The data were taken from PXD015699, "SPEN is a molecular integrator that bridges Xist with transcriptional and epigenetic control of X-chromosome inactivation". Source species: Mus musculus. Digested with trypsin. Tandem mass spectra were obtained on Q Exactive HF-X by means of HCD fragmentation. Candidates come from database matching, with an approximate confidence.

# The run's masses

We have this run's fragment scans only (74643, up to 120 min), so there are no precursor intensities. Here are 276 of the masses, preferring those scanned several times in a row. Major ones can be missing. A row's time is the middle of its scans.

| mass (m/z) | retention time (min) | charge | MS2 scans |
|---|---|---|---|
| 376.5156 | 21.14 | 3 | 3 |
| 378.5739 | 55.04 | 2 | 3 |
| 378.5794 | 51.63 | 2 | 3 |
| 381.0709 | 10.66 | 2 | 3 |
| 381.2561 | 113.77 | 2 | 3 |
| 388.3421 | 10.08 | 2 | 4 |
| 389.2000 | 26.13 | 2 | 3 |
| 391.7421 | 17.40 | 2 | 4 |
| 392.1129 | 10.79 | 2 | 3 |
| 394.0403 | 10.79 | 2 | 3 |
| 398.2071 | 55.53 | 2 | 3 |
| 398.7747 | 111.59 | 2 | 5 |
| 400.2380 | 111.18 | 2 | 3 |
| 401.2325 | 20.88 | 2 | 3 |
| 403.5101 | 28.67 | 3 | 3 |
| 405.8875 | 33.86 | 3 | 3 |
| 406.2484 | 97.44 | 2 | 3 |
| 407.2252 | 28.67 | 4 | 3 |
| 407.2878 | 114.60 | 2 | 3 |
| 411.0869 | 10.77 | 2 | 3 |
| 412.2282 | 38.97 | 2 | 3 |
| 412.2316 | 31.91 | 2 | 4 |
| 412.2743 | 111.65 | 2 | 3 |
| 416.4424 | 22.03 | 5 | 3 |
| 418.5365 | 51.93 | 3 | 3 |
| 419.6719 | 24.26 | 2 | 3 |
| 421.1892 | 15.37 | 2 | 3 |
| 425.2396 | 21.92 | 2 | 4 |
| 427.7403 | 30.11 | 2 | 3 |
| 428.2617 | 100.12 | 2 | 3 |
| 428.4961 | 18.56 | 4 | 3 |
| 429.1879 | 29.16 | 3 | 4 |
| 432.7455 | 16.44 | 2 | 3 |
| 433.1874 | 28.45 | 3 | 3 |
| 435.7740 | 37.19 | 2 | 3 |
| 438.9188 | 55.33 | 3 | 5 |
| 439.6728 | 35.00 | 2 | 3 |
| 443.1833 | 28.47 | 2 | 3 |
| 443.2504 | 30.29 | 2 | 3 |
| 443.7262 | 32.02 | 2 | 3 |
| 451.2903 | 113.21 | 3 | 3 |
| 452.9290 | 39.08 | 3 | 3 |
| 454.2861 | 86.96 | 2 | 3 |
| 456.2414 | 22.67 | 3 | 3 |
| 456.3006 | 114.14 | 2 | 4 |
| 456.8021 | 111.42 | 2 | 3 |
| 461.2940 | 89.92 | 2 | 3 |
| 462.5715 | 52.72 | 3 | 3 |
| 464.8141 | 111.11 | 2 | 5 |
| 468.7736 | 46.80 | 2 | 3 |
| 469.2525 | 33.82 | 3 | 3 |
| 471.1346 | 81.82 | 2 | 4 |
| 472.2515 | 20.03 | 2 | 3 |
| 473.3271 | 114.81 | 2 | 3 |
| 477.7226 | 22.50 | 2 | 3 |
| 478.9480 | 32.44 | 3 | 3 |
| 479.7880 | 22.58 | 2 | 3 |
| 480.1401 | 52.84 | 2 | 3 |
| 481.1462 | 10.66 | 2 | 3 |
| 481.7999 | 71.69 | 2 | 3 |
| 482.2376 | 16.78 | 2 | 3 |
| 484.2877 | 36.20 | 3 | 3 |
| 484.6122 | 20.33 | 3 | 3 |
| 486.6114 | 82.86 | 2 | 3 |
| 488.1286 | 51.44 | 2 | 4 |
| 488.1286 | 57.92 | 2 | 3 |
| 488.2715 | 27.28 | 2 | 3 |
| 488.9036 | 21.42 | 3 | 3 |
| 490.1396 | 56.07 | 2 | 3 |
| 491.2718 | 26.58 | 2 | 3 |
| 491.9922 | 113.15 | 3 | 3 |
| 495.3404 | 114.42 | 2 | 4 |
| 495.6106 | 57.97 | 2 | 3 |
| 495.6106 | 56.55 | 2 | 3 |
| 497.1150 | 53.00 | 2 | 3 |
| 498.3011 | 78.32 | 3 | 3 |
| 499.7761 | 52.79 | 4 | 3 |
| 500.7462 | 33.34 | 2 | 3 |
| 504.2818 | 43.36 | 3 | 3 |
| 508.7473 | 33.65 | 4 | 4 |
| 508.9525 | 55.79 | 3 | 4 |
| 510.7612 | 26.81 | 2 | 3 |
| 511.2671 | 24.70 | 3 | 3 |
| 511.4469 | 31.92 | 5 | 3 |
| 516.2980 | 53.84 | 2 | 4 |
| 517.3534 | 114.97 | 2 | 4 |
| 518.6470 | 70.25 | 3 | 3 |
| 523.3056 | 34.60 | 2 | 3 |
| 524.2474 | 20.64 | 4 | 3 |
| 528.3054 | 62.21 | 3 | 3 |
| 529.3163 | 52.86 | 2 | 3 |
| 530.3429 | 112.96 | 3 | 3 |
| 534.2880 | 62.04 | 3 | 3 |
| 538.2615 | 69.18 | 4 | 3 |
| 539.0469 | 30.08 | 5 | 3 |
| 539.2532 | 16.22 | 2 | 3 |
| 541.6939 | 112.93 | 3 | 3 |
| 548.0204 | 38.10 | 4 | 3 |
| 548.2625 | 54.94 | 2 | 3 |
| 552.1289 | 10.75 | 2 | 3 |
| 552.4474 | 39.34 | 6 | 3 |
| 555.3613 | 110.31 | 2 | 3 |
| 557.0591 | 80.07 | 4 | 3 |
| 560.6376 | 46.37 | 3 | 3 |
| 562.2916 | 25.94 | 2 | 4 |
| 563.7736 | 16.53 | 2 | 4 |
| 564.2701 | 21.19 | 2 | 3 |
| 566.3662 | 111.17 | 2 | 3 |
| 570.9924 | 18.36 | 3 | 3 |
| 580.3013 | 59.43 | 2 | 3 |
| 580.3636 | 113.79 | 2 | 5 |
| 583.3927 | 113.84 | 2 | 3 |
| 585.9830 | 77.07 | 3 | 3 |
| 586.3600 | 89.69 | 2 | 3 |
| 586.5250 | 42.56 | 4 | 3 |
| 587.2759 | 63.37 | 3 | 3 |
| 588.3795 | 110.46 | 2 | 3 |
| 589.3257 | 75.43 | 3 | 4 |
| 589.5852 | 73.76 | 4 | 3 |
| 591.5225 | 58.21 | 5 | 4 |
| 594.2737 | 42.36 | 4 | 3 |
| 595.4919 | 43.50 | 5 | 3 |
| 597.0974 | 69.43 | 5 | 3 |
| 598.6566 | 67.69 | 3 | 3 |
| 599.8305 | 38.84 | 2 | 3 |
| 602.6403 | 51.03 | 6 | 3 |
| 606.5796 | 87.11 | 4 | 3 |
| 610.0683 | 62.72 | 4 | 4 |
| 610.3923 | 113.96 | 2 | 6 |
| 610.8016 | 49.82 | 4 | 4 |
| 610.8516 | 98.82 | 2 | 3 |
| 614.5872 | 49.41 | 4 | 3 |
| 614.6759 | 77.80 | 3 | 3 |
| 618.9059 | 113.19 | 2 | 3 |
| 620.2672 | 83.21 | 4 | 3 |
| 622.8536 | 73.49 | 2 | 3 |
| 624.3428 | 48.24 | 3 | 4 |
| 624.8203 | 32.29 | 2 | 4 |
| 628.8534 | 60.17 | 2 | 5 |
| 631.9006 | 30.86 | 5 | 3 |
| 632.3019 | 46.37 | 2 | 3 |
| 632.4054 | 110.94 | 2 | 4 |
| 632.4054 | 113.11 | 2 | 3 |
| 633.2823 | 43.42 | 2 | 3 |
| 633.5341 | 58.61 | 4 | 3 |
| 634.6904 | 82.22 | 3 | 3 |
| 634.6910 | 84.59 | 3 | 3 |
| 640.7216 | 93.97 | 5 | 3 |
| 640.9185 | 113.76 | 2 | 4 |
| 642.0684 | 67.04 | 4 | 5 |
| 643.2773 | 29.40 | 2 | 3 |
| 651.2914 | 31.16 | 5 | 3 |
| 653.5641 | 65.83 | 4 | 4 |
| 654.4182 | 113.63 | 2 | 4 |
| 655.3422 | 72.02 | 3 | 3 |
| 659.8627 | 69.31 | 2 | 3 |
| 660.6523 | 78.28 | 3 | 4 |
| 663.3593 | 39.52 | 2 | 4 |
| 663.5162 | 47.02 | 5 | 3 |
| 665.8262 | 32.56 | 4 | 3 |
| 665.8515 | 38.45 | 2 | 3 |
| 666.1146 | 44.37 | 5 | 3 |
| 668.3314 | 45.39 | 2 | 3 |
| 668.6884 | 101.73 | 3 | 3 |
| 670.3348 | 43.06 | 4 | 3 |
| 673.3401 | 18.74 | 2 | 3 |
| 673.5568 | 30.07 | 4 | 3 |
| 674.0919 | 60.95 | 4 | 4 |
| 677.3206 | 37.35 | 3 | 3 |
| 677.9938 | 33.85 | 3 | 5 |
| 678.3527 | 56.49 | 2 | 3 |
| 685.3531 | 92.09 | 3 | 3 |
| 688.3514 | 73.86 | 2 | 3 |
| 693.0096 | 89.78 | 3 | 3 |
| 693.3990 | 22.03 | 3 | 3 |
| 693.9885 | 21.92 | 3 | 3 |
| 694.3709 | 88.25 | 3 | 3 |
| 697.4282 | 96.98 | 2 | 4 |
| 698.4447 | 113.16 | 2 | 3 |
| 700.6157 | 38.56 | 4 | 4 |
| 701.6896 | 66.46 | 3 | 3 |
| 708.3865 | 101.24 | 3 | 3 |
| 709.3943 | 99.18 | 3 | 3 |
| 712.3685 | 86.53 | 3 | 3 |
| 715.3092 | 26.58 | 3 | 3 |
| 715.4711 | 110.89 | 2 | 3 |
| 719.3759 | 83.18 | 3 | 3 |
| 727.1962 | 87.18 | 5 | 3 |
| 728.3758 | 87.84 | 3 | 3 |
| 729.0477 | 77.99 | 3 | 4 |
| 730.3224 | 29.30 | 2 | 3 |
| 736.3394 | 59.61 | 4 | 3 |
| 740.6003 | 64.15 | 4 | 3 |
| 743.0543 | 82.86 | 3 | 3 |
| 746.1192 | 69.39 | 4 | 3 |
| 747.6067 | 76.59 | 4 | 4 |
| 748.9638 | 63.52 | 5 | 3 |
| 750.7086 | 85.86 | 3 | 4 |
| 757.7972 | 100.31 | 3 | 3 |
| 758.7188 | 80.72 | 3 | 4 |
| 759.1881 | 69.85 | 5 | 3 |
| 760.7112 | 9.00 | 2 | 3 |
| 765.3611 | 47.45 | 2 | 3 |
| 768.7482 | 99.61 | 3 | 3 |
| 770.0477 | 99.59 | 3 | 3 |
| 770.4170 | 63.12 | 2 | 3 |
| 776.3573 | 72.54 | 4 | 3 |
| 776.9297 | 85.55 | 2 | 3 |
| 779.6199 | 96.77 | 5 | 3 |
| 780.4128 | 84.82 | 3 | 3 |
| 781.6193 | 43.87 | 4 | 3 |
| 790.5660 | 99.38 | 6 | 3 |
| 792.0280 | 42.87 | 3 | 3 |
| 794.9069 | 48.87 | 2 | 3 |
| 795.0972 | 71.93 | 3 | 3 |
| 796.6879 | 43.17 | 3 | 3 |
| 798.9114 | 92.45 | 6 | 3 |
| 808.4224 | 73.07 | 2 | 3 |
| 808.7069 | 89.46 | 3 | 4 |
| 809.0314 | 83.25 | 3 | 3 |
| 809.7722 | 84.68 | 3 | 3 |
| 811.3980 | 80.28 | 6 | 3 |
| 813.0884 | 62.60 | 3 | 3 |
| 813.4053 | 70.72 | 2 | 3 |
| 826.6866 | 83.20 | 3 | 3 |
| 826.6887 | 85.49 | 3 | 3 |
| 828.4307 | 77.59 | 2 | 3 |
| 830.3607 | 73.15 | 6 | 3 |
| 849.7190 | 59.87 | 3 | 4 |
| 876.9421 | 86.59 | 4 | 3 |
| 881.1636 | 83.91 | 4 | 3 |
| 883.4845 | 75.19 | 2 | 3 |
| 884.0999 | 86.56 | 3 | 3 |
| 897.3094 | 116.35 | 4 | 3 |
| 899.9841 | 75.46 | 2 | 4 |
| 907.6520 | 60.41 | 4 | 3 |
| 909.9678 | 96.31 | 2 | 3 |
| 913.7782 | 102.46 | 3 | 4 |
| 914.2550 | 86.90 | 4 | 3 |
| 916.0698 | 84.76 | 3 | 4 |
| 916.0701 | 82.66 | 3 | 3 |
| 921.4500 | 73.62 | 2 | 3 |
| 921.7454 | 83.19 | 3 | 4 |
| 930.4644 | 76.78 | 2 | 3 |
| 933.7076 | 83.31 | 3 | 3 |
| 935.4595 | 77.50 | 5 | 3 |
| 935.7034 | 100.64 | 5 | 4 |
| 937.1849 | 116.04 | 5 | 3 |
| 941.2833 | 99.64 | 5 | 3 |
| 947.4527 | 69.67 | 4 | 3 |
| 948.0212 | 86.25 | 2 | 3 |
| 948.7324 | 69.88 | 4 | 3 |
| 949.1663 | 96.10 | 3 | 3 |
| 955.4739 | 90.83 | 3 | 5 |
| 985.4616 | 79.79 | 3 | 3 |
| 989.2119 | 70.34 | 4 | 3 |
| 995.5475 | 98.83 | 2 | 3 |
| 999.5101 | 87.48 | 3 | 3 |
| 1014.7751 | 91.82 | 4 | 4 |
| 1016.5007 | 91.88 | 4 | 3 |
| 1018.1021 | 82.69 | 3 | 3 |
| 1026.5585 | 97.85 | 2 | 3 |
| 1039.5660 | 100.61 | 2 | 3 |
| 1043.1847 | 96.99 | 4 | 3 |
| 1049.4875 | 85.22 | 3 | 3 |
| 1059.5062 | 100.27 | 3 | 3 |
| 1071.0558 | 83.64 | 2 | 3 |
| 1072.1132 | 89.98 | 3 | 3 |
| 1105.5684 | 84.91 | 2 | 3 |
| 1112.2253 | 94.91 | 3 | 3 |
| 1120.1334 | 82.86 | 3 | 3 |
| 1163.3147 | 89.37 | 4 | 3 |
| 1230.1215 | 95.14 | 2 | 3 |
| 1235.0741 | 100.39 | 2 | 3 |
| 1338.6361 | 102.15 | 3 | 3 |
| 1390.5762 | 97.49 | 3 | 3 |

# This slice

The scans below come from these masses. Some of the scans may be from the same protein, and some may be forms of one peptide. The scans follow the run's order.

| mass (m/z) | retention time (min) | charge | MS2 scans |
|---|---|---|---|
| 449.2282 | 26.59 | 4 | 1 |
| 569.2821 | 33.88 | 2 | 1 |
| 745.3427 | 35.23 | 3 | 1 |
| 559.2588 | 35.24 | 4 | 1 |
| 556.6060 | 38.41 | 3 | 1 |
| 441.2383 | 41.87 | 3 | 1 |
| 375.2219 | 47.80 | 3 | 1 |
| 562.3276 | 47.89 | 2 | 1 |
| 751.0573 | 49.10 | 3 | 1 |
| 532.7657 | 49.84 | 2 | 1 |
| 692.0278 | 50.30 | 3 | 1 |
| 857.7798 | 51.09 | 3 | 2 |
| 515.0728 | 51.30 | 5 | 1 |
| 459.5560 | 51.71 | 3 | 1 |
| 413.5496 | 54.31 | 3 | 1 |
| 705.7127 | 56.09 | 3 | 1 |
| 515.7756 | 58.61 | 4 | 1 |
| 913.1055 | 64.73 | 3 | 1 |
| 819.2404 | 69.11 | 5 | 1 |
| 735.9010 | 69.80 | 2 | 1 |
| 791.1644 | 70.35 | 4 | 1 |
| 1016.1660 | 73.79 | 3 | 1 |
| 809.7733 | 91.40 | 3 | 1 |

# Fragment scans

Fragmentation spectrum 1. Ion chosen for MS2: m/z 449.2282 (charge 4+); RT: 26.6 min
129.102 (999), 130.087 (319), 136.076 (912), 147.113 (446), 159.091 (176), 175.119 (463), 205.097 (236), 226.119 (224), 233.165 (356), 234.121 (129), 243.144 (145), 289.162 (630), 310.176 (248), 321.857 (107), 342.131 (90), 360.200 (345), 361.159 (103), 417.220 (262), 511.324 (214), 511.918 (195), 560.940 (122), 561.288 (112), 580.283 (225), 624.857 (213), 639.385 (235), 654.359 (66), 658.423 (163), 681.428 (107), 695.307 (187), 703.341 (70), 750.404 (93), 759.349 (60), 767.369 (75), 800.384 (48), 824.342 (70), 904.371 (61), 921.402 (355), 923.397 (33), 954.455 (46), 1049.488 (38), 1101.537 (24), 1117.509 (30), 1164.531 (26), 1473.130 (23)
Ions assigned: 175.119 -> y1, 289.162 -> y3, 417.220 -> y4, 580.283 -> y5, 695.307 -> y6, 824.342 -> y7, 921.402 -> y8, 1049.488 -> y9, 703.341 -> y12^2, 767.369 -> y14^2, 511.918 -> y14^3, 560.940 -> y15^3, 904.371 -> y8-NH3, 243.144 -> b2-H2O, 233.165 -> a2, 205.097 -> int. FG, 342.131 -> int. PED, 136.076 -> imm Y
Top candidate: IFGANKNKPEDYQGGR (confidence 99%)

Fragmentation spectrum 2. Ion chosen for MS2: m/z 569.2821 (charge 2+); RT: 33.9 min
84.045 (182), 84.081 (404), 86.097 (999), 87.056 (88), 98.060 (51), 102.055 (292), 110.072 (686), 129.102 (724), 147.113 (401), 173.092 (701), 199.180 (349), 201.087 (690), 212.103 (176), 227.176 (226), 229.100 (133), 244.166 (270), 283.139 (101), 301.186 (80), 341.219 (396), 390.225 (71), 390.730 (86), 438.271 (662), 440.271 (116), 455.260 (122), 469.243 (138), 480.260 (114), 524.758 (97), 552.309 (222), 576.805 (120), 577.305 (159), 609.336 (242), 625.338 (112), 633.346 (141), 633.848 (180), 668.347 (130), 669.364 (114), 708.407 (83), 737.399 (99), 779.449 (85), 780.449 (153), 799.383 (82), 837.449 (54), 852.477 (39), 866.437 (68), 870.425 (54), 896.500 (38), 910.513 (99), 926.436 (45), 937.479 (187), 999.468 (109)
Ions assigned: 147.113 -> y1, 480.260 -> y3, 737.399 -> y5, 866.437 -> y6, 937.479 -> y7, 469.243 -> y7^2, 201.087 -> b2, 129.102 -> y1-H2O, 524.758 -> y8-H2O^2, 173.092 -> a2, 84.045 -> imm E-H2O, 84.081 -> imm K-NH3, 102.055 -> imm E
Top candidate: AEAEEKWFK (confidence 99%)
Probable second peptide in the scan: TRGPQAGMAEVGPPGPGK [z=3] - 301.186 -> y3, 455.260 -> y5, 609.336 -> y7, 668.347 -> b7, 708.407 -> y8, 799.383 -> b8, 837.449 -> y9, 870.425 -> b9, 999.468 -> b10

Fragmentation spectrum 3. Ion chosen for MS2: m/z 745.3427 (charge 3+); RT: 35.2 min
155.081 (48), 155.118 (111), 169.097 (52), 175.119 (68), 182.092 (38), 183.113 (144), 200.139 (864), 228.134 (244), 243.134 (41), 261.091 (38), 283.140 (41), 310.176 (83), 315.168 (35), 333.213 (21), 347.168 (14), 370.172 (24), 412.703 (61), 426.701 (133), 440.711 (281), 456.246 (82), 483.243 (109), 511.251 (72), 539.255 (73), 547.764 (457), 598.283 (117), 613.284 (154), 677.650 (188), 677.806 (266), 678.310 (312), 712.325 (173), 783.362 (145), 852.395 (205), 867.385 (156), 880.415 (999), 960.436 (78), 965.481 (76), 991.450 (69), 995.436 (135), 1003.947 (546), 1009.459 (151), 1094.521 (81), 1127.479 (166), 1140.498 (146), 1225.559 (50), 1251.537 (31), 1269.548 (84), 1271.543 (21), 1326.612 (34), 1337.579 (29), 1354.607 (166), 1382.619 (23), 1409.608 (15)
Ions assigned: 310.176 -> y2, 511.251 -> y4, 598.283 -> y5, 712.325 -> y6, 783.362 -> y7, 880.415 -> y8, 440.711 -> y8^2, 1009.459 -> y9, 1140.498 -> y10, 1269.548 -> y11, 1382.619 -> y12, 960.436 -> y16^2, 1003.947 -> y17^2, 228.134 -> b2, 315.168 -> b3, 852.395 -> b7, 426.701 -> b7^2, 965.481 -> b8, 483.243 -> b8^2, 1094.521 -> b9, 547.764 -> b9^2, 1225.559 -> b10, 613.284 -> b10^2, 1354.607 -> b11, 677.806 -> b11^2, 991.450 -> y9-H2O, 1251.537 -> y11-H2O, 995.436 -> y17-NH3^2, 539.255 -> b9-NH3^2, 1337.579 -> b11-NH3, 200.139 -> a2, 1326.612 -> a11, 169.097 -> int. PA, 243.134 -> int. LE, 261.091 -> int. EM, 283.140 -> int. PAN, 370.172 -> int. PANS, 678.310 -> b11^2 iso1
Top candidate: NLSEDRHLEMEPANSSNYK (confidence 99%)

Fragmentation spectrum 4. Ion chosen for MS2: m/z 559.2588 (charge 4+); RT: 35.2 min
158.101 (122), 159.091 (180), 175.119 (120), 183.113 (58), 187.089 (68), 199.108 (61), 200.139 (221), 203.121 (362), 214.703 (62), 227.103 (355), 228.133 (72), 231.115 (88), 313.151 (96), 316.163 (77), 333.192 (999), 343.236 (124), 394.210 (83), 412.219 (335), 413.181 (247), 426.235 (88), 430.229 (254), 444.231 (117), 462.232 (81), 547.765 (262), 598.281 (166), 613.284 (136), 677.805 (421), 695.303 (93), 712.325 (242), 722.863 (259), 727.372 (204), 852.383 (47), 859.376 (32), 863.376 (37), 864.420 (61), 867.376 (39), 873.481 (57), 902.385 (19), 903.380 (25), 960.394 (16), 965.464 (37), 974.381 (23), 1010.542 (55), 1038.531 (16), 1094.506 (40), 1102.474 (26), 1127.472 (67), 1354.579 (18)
Same neutral mass as scan 3, in a different charge state and at about the same time. Recurring here: scan 3's b8, b9, b9^2, b10^2, b11, b11^2, y5 and y6.
Ions assigned: 598.281 -> y5, 712.325 -> y6, 228.133 -> b2, 852.383 -> b7, 965.464 -> b8, 1094.506 -> b9, 547.765 -> b9^2, 613.284 -> b10^2, 1354.579 -> b11, 677.805 -> b11^2, 695.303 -> y6-NH3, 863.376 -> y8-NH3, 200.139 -> a2
Top candidate: NLSEDRHLEMEPANSSNYK (confidence 90%)

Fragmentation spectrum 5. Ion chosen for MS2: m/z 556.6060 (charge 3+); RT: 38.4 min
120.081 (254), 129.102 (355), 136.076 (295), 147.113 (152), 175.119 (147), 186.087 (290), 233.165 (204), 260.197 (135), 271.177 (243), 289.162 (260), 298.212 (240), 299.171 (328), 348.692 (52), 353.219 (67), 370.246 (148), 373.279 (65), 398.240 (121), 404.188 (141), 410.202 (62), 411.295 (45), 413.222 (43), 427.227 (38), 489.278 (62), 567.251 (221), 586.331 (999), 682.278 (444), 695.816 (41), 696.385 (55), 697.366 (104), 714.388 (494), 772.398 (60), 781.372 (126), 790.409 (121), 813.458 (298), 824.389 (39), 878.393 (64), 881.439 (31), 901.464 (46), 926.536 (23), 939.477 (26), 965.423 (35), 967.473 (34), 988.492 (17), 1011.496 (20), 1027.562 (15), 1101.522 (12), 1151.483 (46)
Ions assigned: 175.119 -> y1, 289.162 -> y3, 404.188 -> y4, 567.251 -> y5, 682.278 -> y6, 878.393 -> y8, 965.423 -> y9, 790.409 -> b7, 695.816 -> y13-NH3^2, 772.398 -> b7-H2O, 233.165 -> a2, 120.081 -> imm F, 136.076 -> imm Y
Top candidate: IFQKGESPVDYDGGR (confidence 99%)

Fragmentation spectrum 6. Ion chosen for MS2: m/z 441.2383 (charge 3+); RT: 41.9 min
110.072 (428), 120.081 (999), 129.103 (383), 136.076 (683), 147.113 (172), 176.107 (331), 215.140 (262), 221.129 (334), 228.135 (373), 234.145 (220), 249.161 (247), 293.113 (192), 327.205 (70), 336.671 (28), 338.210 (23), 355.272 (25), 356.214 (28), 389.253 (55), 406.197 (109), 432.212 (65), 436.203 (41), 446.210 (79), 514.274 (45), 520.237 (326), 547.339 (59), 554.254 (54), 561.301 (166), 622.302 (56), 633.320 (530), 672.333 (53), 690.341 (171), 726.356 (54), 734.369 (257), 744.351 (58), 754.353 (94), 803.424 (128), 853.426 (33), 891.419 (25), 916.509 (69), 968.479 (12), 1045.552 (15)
Ions assigned: 147.113 -> y1, 389.253 -> y3, 561.301 -> y5, 690.341 -> y6, 803.424 -> y7, 916.509 -> y8, 1045.552 -> y9, 406.197 -> b3, 129.103 -> y1-H2O, 672.333 -> y6-H2O, 336.671 -> y6-H2O^2, 514.274 -> y9-H2O^2, 249.161 -> a2, 136.076 -> imm Y
Top candidate: LYELLEGDNKK (confidence 99%)
Probable second peptide in the scan: VYRYDGVHFSVSDSK [z=4] - 234.145 -> y2, 436.203 -> y4, 622.302 -> y6, 754.353 -> b6, 853.426 -> b7

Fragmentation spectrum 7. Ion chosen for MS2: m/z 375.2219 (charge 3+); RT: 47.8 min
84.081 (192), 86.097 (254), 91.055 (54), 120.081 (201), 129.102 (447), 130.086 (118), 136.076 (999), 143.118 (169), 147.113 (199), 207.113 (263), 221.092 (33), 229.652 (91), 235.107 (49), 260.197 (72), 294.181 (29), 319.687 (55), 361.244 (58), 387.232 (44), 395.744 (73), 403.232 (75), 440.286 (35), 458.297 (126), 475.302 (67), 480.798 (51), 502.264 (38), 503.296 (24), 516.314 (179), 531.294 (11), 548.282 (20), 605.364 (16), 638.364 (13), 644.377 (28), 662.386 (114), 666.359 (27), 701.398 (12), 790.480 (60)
Ions assigned: 147.113 -> y1, 260.197 -> y2, 361.244 -> y3, 458.297 -> y4, 229.652 -> y4^2, 605.364 -> y5, 662.386 -> y6, 790.480 -> y7, 395.744 -> y7^2, 480.798 -> y9^2, 221.092 -> b2, 666.359 -> b6, 129.102 -> y1-H2O, 130.086 -> y1-NH3, 440.286 -> y4-H2O, 294.181 -> y5-H2O^2, 644.377 -> y6-H2O, 387.232 -> y7-NH3^2, 502.264 -> b5-NH3, 638.364 -> a6, 84.081 -> imm K-NH3, 86.097 -> imm L/I, 120.081 -> imm F, 136.076 -> imm Y
Top candidate: YGIKGFPTIK (confidence 99%)

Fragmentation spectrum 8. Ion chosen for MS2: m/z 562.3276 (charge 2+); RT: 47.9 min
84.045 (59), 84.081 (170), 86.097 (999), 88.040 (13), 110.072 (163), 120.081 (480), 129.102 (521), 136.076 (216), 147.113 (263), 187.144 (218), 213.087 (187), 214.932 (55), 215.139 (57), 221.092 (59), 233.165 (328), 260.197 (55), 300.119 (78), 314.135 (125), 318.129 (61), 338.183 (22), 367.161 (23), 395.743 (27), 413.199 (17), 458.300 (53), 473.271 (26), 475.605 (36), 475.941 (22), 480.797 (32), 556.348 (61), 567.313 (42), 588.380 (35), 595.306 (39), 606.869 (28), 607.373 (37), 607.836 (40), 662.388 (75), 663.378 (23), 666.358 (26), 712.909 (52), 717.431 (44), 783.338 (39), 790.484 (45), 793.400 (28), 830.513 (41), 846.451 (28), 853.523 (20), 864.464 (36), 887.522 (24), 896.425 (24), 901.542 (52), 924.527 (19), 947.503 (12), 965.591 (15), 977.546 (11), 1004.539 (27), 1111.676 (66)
Same neutral mass as scan 7, at another charge and at about the same time. Recurring here: that scan's b6, y1, y2, y4, y6, y7, y7^2 and y9^2.
Ions assigned: 147.113 -> y1, 260.197 -> y2, 458.300 -> y4, 662.388 -> y6, 790.484 -> y7, 395.743 -> y7^2, 480.797 -> y9^2, 221.092 -> b2, 666.358 -> b6, 864.464 -> b8, 977.546 -> b9, 129.102 -> y1-H2O, 846.451 -> b8-H2O, 187.144 -> int. TI-CO, 215.139 -> int. TI, 84.081 -> imm K-NH3, 86.097 -> imm L/I, 120.081 -> imm F, 136.076 -> imm Y
Top candidate: YGIKGFPTIK (confidence 99%)

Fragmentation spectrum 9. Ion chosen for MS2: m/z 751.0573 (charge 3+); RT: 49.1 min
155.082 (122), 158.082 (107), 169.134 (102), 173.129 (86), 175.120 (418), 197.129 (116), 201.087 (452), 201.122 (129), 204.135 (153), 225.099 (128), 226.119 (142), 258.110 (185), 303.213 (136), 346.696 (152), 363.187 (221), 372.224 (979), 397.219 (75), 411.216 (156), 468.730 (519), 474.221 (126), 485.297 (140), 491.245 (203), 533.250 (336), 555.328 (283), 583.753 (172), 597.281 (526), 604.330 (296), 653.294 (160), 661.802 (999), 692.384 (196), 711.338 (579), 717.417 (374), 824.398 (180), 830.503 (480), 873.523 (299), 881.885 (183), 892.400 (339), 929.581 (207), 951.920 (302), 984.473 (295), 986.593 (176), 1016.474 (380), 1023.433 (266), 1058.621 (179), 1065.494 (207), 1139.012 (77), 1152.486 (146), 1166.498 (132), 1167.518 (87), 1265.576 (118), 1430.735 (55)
Ions assigned: 363.187 -> y3, 491.245 -> y4, 604.330 -> y5, 717.417 -> y6, 830.503 -> y7, 1058.621 -> y9, 1430.735 -> y12, 555.328 -> b5, 692.384 -> b6, 346.696 -> b6^2, 411.216 -> b7^2, 468.730 -> b8^2, 1065.494 -> b9, 533.250 -> b9^2, 597.281 -> b10^2, 661.802 -> b11^2, 711.338 -> b12^2, 474.221 -> y4-NH3, 653.294 -> b11-NH3^2, 258.110 -> int. EQ
Top candidate: RLGVEHEDEQEVILIQTDK (confidence 99%)

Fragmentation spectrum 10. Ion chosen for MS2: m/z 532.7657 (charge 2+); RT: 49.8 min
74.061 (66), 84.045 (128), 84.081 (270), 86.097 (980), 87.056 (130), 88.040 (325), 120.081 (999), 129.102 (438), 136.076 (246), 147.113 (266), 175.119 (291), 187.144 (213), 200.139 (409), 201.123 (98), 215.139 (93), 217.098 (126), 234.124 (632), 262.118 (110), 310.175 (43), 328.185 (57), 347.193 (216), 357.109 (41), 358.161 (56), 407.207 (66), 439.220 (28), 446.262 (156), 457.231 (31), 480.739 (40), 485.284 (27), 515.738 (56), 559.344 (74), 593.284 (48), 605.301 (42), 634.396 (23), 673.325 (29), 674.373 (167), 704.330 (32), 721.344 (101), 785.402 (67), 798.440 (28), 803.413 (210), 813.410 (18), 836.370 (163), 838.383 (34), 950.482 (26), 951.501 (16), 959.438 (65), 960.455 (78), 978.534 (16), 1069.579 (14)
Ions assigned: 147.113 -> y1, 347.193 -> y3, 446.262 -> y4, 559.344 -> y5, 674.373 -> y6, 803.413 -> y7, 950.482 -> y8, 262.118 -> b2, 129.102 -> y1-H2O, 785.402 -> y7-H2O, 87.056 -> a1, 234.124 -> a2, 328.185 -> int. DIV, 358.161 -> int. EDI, 457.231 -> int. EDIV, 84.045 -> imm E-H2O, 84.081 -> imm K-NH3, 86.097 -> imm L/I, 88.040 -> imm D, 120.081 -> imm F
Top candidate: NFEDIVAEK (confidence 99%)

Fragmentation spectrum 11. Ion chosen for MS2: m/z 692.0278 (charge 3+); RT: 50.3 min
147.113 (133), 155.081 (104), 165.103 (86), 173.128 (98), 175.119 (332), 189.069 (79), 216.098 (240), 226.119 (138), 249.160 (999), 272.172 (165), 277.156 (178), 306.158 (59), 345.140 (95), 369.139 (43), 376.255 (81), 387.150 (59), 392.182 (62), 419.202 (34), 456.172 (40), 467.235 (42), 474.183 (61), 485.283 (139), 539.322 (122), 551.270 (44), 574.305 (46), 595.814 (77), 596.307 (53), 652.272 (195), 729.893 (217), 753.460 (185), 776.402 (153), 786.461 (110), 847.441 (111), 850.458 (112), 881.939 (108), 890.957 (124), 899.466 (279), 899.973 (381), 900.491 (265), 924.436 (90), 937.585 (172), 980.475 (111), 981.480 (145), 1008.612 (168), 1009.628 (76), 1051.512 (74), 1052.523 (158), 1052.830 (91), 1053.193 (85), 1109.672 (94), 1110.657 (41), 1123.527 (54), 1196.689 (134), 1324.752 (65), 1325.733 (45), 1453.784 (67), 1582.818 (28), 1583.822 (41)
Ions assigned: 147.113 -> y1, 376.255 -> y3, 539.322 -> y4, 753.460 -> y6, 937.585 -> y8, 1008.612 -> y9, 1109.672 -> y10, 1196.689 -> y11, 1324.752 -> y12, 1453.784 -> y13, 1582.818 -> y14, 899.466 -> y16^2, 277.156 -> b2, 847.441 -> y15-NH3^2, 890.957 -> y16-NH3^2, 249.160 -> a2, 345.140 -> int. SQE, 369.139 -> int. QEE-H2O, 387.150 -> int. QEE, 474.183 -> int. SQEE, 899.973 -> y16^2 iso1, 1583.822 -> y14 iso1
Top candidate: YISQEEQSTAALTLYTKK (confidence 99%)

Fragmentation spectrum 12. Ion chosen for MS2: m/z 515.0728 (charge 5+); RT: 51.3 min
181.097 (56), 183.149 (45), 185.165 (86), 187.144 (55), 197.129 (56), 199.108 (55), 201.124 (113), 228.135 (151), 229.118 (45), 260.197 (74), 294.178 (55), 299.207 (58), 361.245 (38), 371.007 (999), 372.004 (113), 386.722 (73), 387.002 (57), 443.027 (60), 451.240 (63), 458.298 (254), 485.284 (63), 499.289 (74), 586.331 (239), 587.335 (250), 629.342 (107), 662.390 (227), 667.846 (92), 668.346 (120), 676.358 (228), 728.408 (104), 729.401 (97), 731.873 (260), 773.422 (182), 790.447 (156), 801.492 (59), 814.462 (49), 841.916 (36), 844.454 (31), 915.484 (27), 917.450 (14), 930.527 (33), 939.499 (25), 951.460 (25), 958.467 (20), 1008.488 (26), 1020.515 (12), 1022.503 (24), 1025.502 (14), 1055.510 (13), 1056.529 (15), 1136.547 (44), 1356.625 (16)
Ions assigned: 260.197 -> y2, 361.245 -> y3, 458.298 -> y4, 662.390 -> y6, 790.447 -> y7, 676.358 -> y13^2, 228.135 -> b3, 1020.515 -> b10, 667.846 -> b14^2, 731.873 -> b15^2, 841.916 -> b17^2, 773.422 -> y7-NH3, 386.722 -> y7-H2O^2, 668.346 -> b14^2 iso1
Top candidate: VGAVNADKHQSLGGQYGVQGFPTIK (confidence 90%)

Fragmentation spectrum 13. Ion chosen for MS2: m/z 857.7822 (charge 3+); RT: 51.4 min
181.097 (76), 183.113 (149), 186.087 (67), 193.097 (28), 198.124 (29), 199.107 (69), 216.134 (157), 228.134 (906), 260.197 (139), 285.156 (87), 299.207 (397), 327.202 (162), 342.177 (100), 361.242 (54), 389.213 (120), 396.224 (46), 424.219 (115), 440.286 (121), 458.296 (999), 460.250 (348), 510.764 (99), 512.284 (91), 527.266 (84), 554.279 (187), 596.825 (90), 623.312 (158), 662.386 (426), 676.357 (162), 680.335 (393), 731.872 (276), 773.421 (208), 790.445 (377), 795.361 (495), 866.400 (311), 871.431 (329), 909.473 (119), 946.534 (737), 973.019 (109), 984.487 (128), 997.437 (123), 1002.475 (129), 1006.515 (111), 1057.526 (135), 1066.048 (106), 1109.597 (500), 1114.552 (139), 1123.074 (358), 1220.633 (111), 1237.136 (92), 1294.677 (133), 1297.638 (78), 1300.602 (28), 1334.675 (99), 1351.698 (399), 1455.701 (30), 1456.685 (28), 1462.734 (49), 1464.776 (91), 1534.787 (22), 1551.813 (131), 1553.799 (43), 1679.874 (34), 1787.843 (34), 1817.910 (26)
Same neutral mass as scan 12, at another charge and at about the same time. Recurring here: that scan's b3, b15^2, y2, y3, y4, y6, y7 and y13^2.
Ions assigned: 260.197 -> y2, 361.242 -> y3, 458.296 -> y4, 662.386 -> y6, 790.445 -> y7, 946.534 -> y9, 1109.597 -> y10, 1294.677 -> y12, 1351.698 -> y13, 676.357 -> y13^2, 1464.776 -> y14, 1551.813 -> y15, 1679.874 -> y16, 973.019 -> y18^2, 1066.048 -> y20^2, 1123.074 -> y21^2, 228.134 -> b3, 327.202 -> b4, 512.284 -> b6, 510.764 -> b10^2, 554.279 -> b11^2, 1220.633 -> b12, 1334.675 -> b14, 1462.734 -> b15, 731.872 -> b15^2, 1057.526 -> b21^2, 440.286 -> y4-H2O, 773.421 -> y7-NH3, 1534.787 -> y15-NH3, 1114.552 -> y21-NH3^2, 424.219 -> b5-NH3, 299.207 -> a4, 181.097 -> int. PT-H2O, 186.087 -> int. NA, 199.107 -> int. PT, 285.156 -> int. AVN, 342.177 -> int. GAVN
Top candidate: VGAVNADKHQSLGGQYGVQGFPTIK (confidence 99%)

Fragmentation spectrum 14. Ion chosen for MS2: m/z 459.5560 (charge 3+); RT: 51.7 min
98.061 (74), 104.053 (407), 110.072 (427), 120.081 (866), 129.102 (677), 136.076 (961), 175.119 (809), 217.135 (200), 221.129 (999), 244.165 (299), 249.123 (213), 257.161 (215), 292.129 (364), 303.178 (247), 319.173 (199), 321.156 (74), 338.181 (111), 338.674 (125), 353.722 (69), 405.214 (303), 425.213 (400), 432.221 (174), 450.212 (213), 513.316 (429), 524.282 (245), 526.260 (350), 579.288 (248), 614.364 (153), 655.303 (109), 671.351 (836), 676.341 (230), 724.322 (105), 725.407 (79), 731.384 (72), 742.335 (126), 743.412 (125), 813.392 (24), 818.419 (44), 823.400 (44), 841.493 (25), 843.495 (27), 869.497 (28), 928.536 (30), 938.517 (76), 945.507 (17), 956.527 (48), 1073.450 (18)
Ions assigned: 175.119 -> y1, 338.181 -> y2, 425.213 -> y3, 526.260 -> y4, 655.303 -> y5, 742.335 -> y6, 292.129 -> b2, 405.214 -> b3, 321.156 -> y2-NH3, 724.322 -> y6-H2O, 823.400 -> y7-H2O, 104.053 -> imm M, 136.076 -> imm Y
Top candidate: YQLMVSETSYR (confidence 99%)

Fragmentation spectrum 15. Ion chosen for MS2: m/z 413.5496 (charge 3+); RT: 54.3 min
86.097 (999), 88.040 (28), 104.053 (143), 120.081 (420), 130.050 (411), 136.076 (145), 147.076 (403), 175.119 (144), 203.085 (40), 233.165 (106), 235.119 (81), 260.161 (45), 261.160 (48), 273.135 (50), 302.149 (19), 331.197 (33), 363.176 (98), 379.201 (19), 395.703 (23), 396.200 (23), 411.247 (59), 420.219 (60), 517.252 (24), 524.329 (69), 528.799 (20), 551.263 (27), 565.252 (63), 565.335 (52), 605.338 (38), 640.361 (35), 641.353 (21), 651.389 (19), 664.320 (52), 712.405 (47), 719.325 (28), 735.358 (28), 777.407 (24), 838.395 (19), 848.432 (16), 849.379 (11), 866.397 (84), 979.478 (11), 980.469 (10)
Ions assigned: 147.076 -> y1, 260.161 -> y2, 203.085 -> b2, 565.252 -> b5, 719.325 -> b7, 866.397 -> b8, 979.478 -> b9, 130.050 -> y1-NH3, 849.379 -> b8-NH3, 233.165 -> int. FI-CO, 235.119 -> int. PH, 261.160 -> int. FI, 302.149 -> int. PGF, 363.176 -> int. PHQ, 517.252 -> int. PHQPG, 664.320 -> int. PHQPGF, 86.097 -> imm L/I, 104.053 -> imm M, 120.081 -> imm F
Top candidate: MAPHQPGFILQ (confidence 99%)

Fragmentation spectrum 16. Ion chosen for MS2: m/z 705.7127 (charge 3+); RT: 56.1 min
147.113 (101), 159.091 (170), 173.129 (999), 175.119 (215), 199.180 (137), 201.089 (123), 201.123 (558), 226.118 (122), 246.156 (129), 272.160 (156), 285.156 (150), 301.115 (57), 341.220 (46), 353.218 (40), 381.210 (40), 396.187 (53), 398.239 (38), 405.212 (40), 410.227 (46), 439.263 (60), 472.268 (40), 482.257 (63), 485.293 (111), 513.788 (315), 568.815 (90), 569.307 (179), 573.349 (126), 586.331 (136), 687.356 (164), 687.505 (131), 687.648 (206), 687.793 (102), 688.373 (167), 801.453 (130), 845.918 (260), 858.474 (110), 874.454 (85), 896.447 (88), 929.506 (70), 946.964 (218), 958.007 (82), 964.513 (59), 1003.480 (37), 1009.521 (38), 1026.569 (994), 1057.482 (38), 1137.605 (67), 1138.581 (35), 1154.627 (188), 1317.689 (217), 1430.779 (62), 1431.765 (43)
Ions assigned: 175.119 -> y1, 246.156 -> y2, 573.349 -> y5, 688.373 -> y6, 801.453 -> y7, 1026.569 -> y9, 513.788 -> y9^2, 1154.627 -> y10, 1317.689 -> y11, 1430.779 -> y12, 958.007 -> y17^2, 201.123 -> b2, 272.160 -> b3, 1137.605 -> y10-NH3, 568.815 -> y10-H2O^2, 569.307 -> y10-NH3^2, 173.129 -> a2, 201.089 -> int. AE, 226.118 -> int. QP, 285.156 -> int. GNL, 301.115 -> int. EGN, 341.220 -> int. NLL, 398.239 -> int. GNLL, 405.212 -> int. LYQ
Top candidate: SLAEGNLLYQPQLDAQKAR (confidence 99%)

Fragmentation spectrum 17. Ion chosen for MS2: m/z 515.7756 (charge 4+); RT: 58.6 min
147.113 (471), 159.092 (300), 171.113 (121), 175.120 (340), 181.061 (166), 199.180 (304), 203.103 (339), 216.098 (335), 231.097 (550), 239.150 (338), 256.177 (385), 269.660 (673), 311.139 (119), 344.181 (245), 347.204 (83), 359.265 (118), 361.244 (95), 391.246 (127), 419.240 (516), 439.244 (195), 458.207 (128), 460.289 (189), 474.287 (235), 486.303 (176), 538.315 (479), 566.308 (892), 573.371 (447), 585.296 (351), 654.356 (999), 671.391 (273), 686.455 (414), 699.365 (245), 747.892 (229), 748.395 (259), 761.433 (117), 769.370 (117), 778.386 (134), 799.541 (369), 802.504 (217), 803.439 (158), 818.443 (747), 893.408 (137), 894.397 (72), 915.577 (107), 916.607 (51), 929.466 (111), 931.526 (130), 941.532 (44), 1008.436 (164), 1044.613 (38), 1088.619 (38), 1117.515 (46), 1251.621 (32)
Ions assigned: 147.113 -> y1, 359.265 -> y3, 474.287 -> y4, 802.504 -> y7, 915.577 -> y8, 699.365 -> y12^2, 747.892 -> y13^2, 256.177 -> b2, 419.240 -> b3, 566.308 -> b4, 778.386 -> b6, 893.408 -> b7, 1008.436 -> b8, 239.150 -> b2-NH3, 391.246 -> a3, 538.315 -> a4, 748.395 -> y13^2 iso1
Top candidate: VRYFPDDDHLSLKDLVK (confidence 99%)

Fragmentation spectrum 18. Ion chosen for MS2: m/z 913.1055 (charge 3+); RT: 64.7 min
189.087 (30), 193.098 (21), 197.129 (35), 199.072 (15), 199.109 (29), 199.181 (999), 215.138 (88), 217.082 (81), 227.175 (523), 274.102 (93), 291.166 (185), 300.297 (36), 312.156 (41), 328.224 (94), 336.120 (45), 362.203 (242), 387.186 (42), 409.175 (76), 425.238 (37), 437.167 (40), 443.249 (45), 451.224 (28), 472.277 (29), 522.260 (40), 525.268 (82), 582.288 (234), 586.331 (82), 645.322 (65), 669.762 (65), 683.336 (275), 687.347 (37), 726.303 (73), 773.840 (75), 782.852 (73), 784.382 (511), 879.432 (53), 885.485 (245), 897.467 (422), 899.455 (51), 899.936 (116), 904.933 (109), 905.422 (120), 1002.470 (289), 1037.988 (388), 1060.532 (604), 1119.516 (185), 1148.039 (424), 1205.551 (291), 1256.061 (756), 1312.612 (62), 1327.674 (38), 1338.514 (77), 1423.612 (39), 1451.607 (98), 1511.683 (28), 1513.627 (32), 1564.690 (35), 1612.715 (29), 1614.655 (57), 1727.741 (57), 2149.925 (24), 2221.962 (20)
Ions assigned: nothing assigned
Top candidate: no reliable match

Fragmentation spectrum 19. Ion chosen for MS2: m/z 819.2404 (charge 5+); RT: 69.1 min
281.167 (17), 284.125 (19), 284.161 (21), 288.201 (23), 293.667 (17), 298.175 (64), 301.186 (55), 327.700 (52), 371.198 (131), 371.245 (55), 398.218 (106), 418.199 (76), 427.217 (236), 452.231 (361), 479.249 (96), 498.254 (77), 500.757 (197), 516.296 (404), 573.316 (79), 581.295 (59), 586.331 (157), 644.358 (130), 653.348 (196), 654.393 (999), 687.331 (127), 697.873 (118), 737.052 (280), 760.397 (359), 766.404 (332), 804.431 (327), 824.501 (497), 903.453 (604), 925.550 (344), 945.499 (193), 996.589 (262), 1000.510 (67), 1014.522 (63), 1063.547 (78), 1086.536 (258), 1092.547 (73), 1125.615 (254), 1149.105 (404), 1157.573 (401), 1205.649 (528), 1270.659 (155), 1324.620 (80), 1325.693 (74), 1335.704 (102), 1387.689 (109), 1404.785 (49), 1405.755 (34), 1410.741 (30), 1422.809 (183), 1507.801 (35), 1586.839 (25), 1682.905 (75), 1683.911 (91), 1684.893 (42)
Ions assigned: 371.245 -> y3, 654.393 -> y6, 327.700 -> y6^2, 824.501 -> y8, 925.550 -> y9, 996.589 -> y10, 1125.615 -> y11, 1422.809 -> y14, 1682.905 -> y16, 479.249 -> b4, 903.453 -> b9, 452.231 -> b9^2, 1000.510 -> b10, 500.757 -> b10^2, 1149.105 -> b23^2, 766.404 -> b23^3, 1205.649 -> b24^2, 1335.704 -> b26^2, 1404.785 -> y14-H2O, 1405.755 -> y14-NH3, 1586.839 -> y31-NH3^2, 687.331 -> b6-NH3, 284.161 -> int. PSV, 298.175 -> int. PSL, 427.217 -> int. PSLE, 498.254 -> int. PSLEA, 1683.911 -> y16 iso1
Top candidate: GQRHPQAGAPPPPRVPEPSPATALPYPSLEATGLPSVVPR (confidence 90%)

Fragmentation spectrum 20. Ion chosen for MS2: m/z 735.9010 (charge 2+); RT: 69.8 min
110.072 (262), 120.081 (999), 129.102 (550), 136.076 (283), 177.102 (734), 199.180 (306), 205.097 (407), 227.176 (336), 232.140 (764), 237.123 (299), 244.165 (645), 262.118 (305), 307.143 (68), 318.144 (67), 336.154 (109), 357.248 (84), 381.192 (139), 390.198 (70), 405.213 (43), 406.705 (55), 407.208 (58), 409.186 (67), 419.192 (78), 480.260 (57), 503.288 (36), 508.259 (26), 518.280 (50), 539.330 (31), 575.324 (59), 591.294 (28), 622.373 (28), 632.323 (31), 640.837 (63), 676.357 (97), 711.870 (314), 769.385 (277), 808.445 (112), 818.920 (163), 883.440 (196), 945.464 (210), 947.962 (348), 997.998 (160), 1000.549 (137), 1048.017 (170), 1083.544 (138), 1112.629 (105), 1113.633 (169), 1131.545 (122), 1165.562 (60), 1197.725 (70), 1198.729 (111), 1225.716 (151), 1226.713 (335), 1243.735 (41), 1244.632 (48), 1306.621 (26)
Ions assigned: 390.198 -> y3, 503.288 -> y4, 632.323 -> y5, 945.464 -> y8, 1131.545 -> y9, 1244.632 -> y10, 227.176 -> b2, 129.102 -> y1-H2O, 199.180 -> a2
Top candidate: LLLWAQNELDQK (confidence 90%)
Probable second peptide in the scan: GFGFVTYATVEEVDAAMNARPHKVDGR [z=4] - 205.097 -> b2, 232.140 -> y2, 262.118 -> b3, 409.186 -> b4, 508.259 -> b5, 808.445 -> y7

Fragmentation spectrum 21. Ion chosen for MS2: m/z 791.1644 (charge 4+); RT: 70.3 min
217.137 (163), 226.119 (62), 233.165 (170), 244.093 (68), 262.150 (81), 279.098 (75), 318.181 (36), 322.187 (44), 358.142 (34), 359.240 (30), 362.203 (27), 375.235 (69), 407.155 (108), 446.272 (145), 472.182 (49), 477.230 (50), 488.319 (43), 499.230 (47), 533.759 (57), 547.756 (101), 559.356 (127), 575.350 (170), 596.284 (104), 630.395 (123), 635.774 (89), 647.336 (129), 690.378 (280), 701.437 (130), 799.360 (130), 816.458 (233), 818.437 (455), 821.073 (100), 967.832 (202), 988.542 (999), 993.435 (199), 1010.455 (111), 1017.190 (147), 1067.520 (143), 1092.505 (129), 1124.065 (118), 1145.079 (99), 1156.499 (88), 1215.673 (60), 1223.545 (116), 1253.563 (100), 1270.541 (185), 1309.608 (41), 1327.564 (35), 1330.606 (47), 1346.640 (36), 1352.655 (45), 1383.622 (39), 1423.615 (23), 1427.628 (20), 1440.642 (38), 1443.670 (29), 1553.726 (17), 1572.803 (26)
Ions assigned: 359.240 -> y3, 446.272 -> y4, 559.356 -> y5, 630.395 -> y6, 701.437 -> y7, 816.458 -> y8, 1145.079 -> y22^2, 967.832 -> y28^3, 318.181 -> b3, 1067.520 -> b20^2, 1124.065 -> b21^2, 821.073 -> b23^3, 233.165 -> a2, 407.155 -> int. DYQ
Top candidate: IFGANKNKPEDYQGGRTGEAIVDAALSALR (confidence 90%)

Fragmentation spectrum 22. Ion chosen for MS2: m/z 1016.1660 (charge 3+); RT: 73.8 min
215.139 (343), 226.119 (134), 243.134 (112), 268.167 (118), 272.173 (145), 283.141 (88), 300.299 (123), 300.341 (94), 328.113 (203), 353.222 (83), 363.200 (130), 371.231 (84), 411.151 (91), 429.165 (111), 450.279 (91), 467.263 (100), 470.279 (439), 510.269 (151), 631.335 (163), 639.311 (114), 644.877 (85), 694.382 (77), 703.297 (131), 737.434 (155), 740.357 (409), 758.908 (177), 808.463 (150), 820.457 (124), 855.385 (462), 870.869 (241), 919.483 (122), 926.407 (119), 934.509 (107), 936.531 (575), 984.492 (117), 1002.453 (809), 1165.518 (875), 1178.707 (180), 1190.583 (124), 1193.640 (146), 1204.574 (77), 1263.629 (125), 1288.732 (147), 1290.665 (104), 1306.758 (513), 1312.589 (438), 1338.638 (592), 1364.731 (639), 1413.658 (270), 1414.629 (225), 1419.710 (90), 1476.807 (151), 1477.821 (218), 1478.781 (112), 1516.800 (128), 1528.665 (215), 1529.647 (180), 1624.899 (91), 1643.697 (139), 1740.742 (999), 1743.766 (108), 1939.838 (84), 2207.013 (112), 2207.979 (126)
Ions assigned: 363.200 -> y3, 510.269 -> y4, 639.311 -> y5, 740.357 -> y6, 855.385 -> y7, 1002.453 -> y8, 1165.518 -> y9, 1312.589 -> y10, 1528.665 -> y12, 1643.697 -> y13, 1740.742 -> y14, 870.869 -> y14^2, 1939.838 -> y16, 2207.013 -> y19, 1338.638 -> y23^2, 243.134 -> b2, 371.231 -> b3, 1178.707 -> b11, 1306.758 -> b12, 353.222 -> b3-H2O, 1288.732 -> b12-H2O, 644.877 -> b12-H2O^2, 215.139 -> a2, 226.119 -> int. QP, 268.167 -> int. PAV, 328.113 -> int. PDD, 429.165 -> int. PDDT, 467.263 -> int. PAVAQ, 470.279 -> int. KPPF
Top candidate: EIKPPFKPAVAQPDDTFYFDTEFTSR (confidence 99%)

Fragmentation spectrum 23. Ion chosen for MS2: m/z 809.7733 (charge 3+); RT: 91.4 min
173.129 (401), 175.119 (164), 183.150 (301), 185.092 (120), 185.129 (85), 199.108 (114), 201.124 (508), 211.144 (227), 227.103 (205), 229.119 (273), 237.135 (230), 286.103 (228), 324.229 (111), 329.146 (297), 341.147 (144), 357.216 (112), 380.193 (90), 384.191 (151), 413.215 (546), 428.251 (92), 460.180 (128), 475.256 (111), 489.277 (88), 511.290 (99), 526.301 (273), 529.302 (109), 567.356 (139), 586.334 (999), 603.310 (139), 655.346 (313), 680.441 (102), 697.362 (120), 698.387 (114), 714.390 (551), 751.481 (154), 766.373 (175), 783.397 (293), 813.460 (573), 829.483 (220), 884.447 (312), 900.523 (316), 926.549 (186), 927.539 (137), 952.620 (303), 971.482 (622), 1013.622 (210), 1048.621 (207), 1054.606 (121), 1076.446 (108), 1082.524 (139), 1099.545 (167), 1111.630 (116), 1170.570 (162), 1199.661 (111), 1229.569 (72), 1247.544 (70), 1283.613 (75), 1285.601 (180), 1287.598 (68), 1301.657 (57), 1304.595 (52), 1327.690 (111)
Ions assigned: 475.256 -> y5, 603.310 -> y6, 829.483 -> y8, 900.523 -> y9, 229.119 -> b2, 357.216 -> b3, 1301.657 -> b12, 698.387 -> y7-H2O, 201.124 -> a2
Top candidate: LDKQSNNASLETLLALLQAEGAK (confidence 90%)

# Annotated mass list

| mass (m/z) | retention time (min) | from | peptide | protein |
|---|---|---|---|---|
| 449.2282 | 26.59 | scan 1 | IFGANKNKPEDYQGGR | Pdia6 |
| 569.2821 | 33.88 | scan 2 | AEAEEKWFK | Rsrc1 |
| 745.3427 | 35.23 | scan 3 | NLSEDRHLEMEPANSSNYK | Cwf19l2 |
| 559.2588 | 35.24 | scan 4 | NLSEDRHLEMEPANSSNYK | Cwf19l2 |
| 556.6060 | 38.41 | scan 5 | IFQKGESPVDYDGGR | Pdia6 |
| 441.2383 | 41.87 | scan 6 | LYELLEGDNKK | Haus3 |
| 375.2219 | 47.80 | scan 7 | YGIKGFPTIK | Pdia6 |
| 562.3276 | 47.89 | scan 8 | YGIKGFPTIK | Pdia6 |
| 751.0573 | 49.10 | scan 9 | RLGVEHEDEQEVILIQTDK | Cwf19l2 |
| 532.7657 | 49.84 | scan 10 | NFEDIVAEK | Cwf19l2 |
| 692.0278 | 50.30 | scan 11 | YISQEEQSTAALTLYTKK | Haus3 |
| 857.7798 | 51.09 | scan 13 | VGAVNADKHQSLGGQYGVQGFPTIK | Pdia6 |
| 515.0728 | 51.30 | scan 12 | VGAVNADKHQSLGGQYGVQGFPTIK | Pdia6 |
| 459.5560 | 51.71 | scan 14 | YQLMVSETSYR | Haus3 |
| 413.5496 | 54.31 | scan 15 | MAPHQPGFILQ | Vps37b |
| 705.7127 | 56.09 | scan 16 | SLAEGNLLYQPQLDAQKAR | Vps37b |
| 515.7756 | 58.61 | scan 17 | VRYFPDDDHLSLKDLVK | Cwf19l2 |
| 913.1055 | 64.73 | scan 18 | not assigned | - |
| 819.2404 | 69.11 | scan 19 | GQRHPQAGAPPPPRVPEPSPATALPYPSLEATGLPSVVPR | Vps37b |
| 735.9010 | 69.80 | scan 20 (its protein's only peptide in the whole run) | LLLWAQNELDQK | Gid8 (rests on one peptide) |
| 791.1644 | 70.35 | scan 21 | IFGANKNKPEDYQGGRTGEAIVDAALSALR | Pdia6 |
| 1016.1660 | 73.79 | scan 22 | EIKPPFKPAVAQPDDTFYFDTEFTSR | Rps6ka1 |
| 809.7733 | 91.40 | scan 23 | LDKQSNNASLETLLALLQAEGAK | Vps37b |

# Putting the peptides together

- Scans 1, 5, 7, 8, 12, 13 and 21: 5 peptides of Protein disulfide-isomerase A6 (Pdia6, Q922R8). These scans cover residues 78-132 and 232-256 of its 440 residues.
- Scans 3, 4, 9, 10 and 17: 4 peptides of CWF19-like protein 2 (Cwf19l2, Q8BG79). These scans cover residues 246-254, 308-326, 528-546 and 581-597 of its 887 residues.
- Scans 6, 11 and 14: 3 peptides of HAUS augmin-like complex subunit 3 (Haus3, Q8QZX2). These scans cover residues 123-133, 203-220 and 451-461 of its 570 residues.
- Scans 15, 16, 19 and 23: 4 peptides of Vacuolar protein sorting-associated protein 37B (Vps37b, Q8R0J7). These scans cover residues 54-72, 94-116, 166-205 and 275-285 of its 285 residues.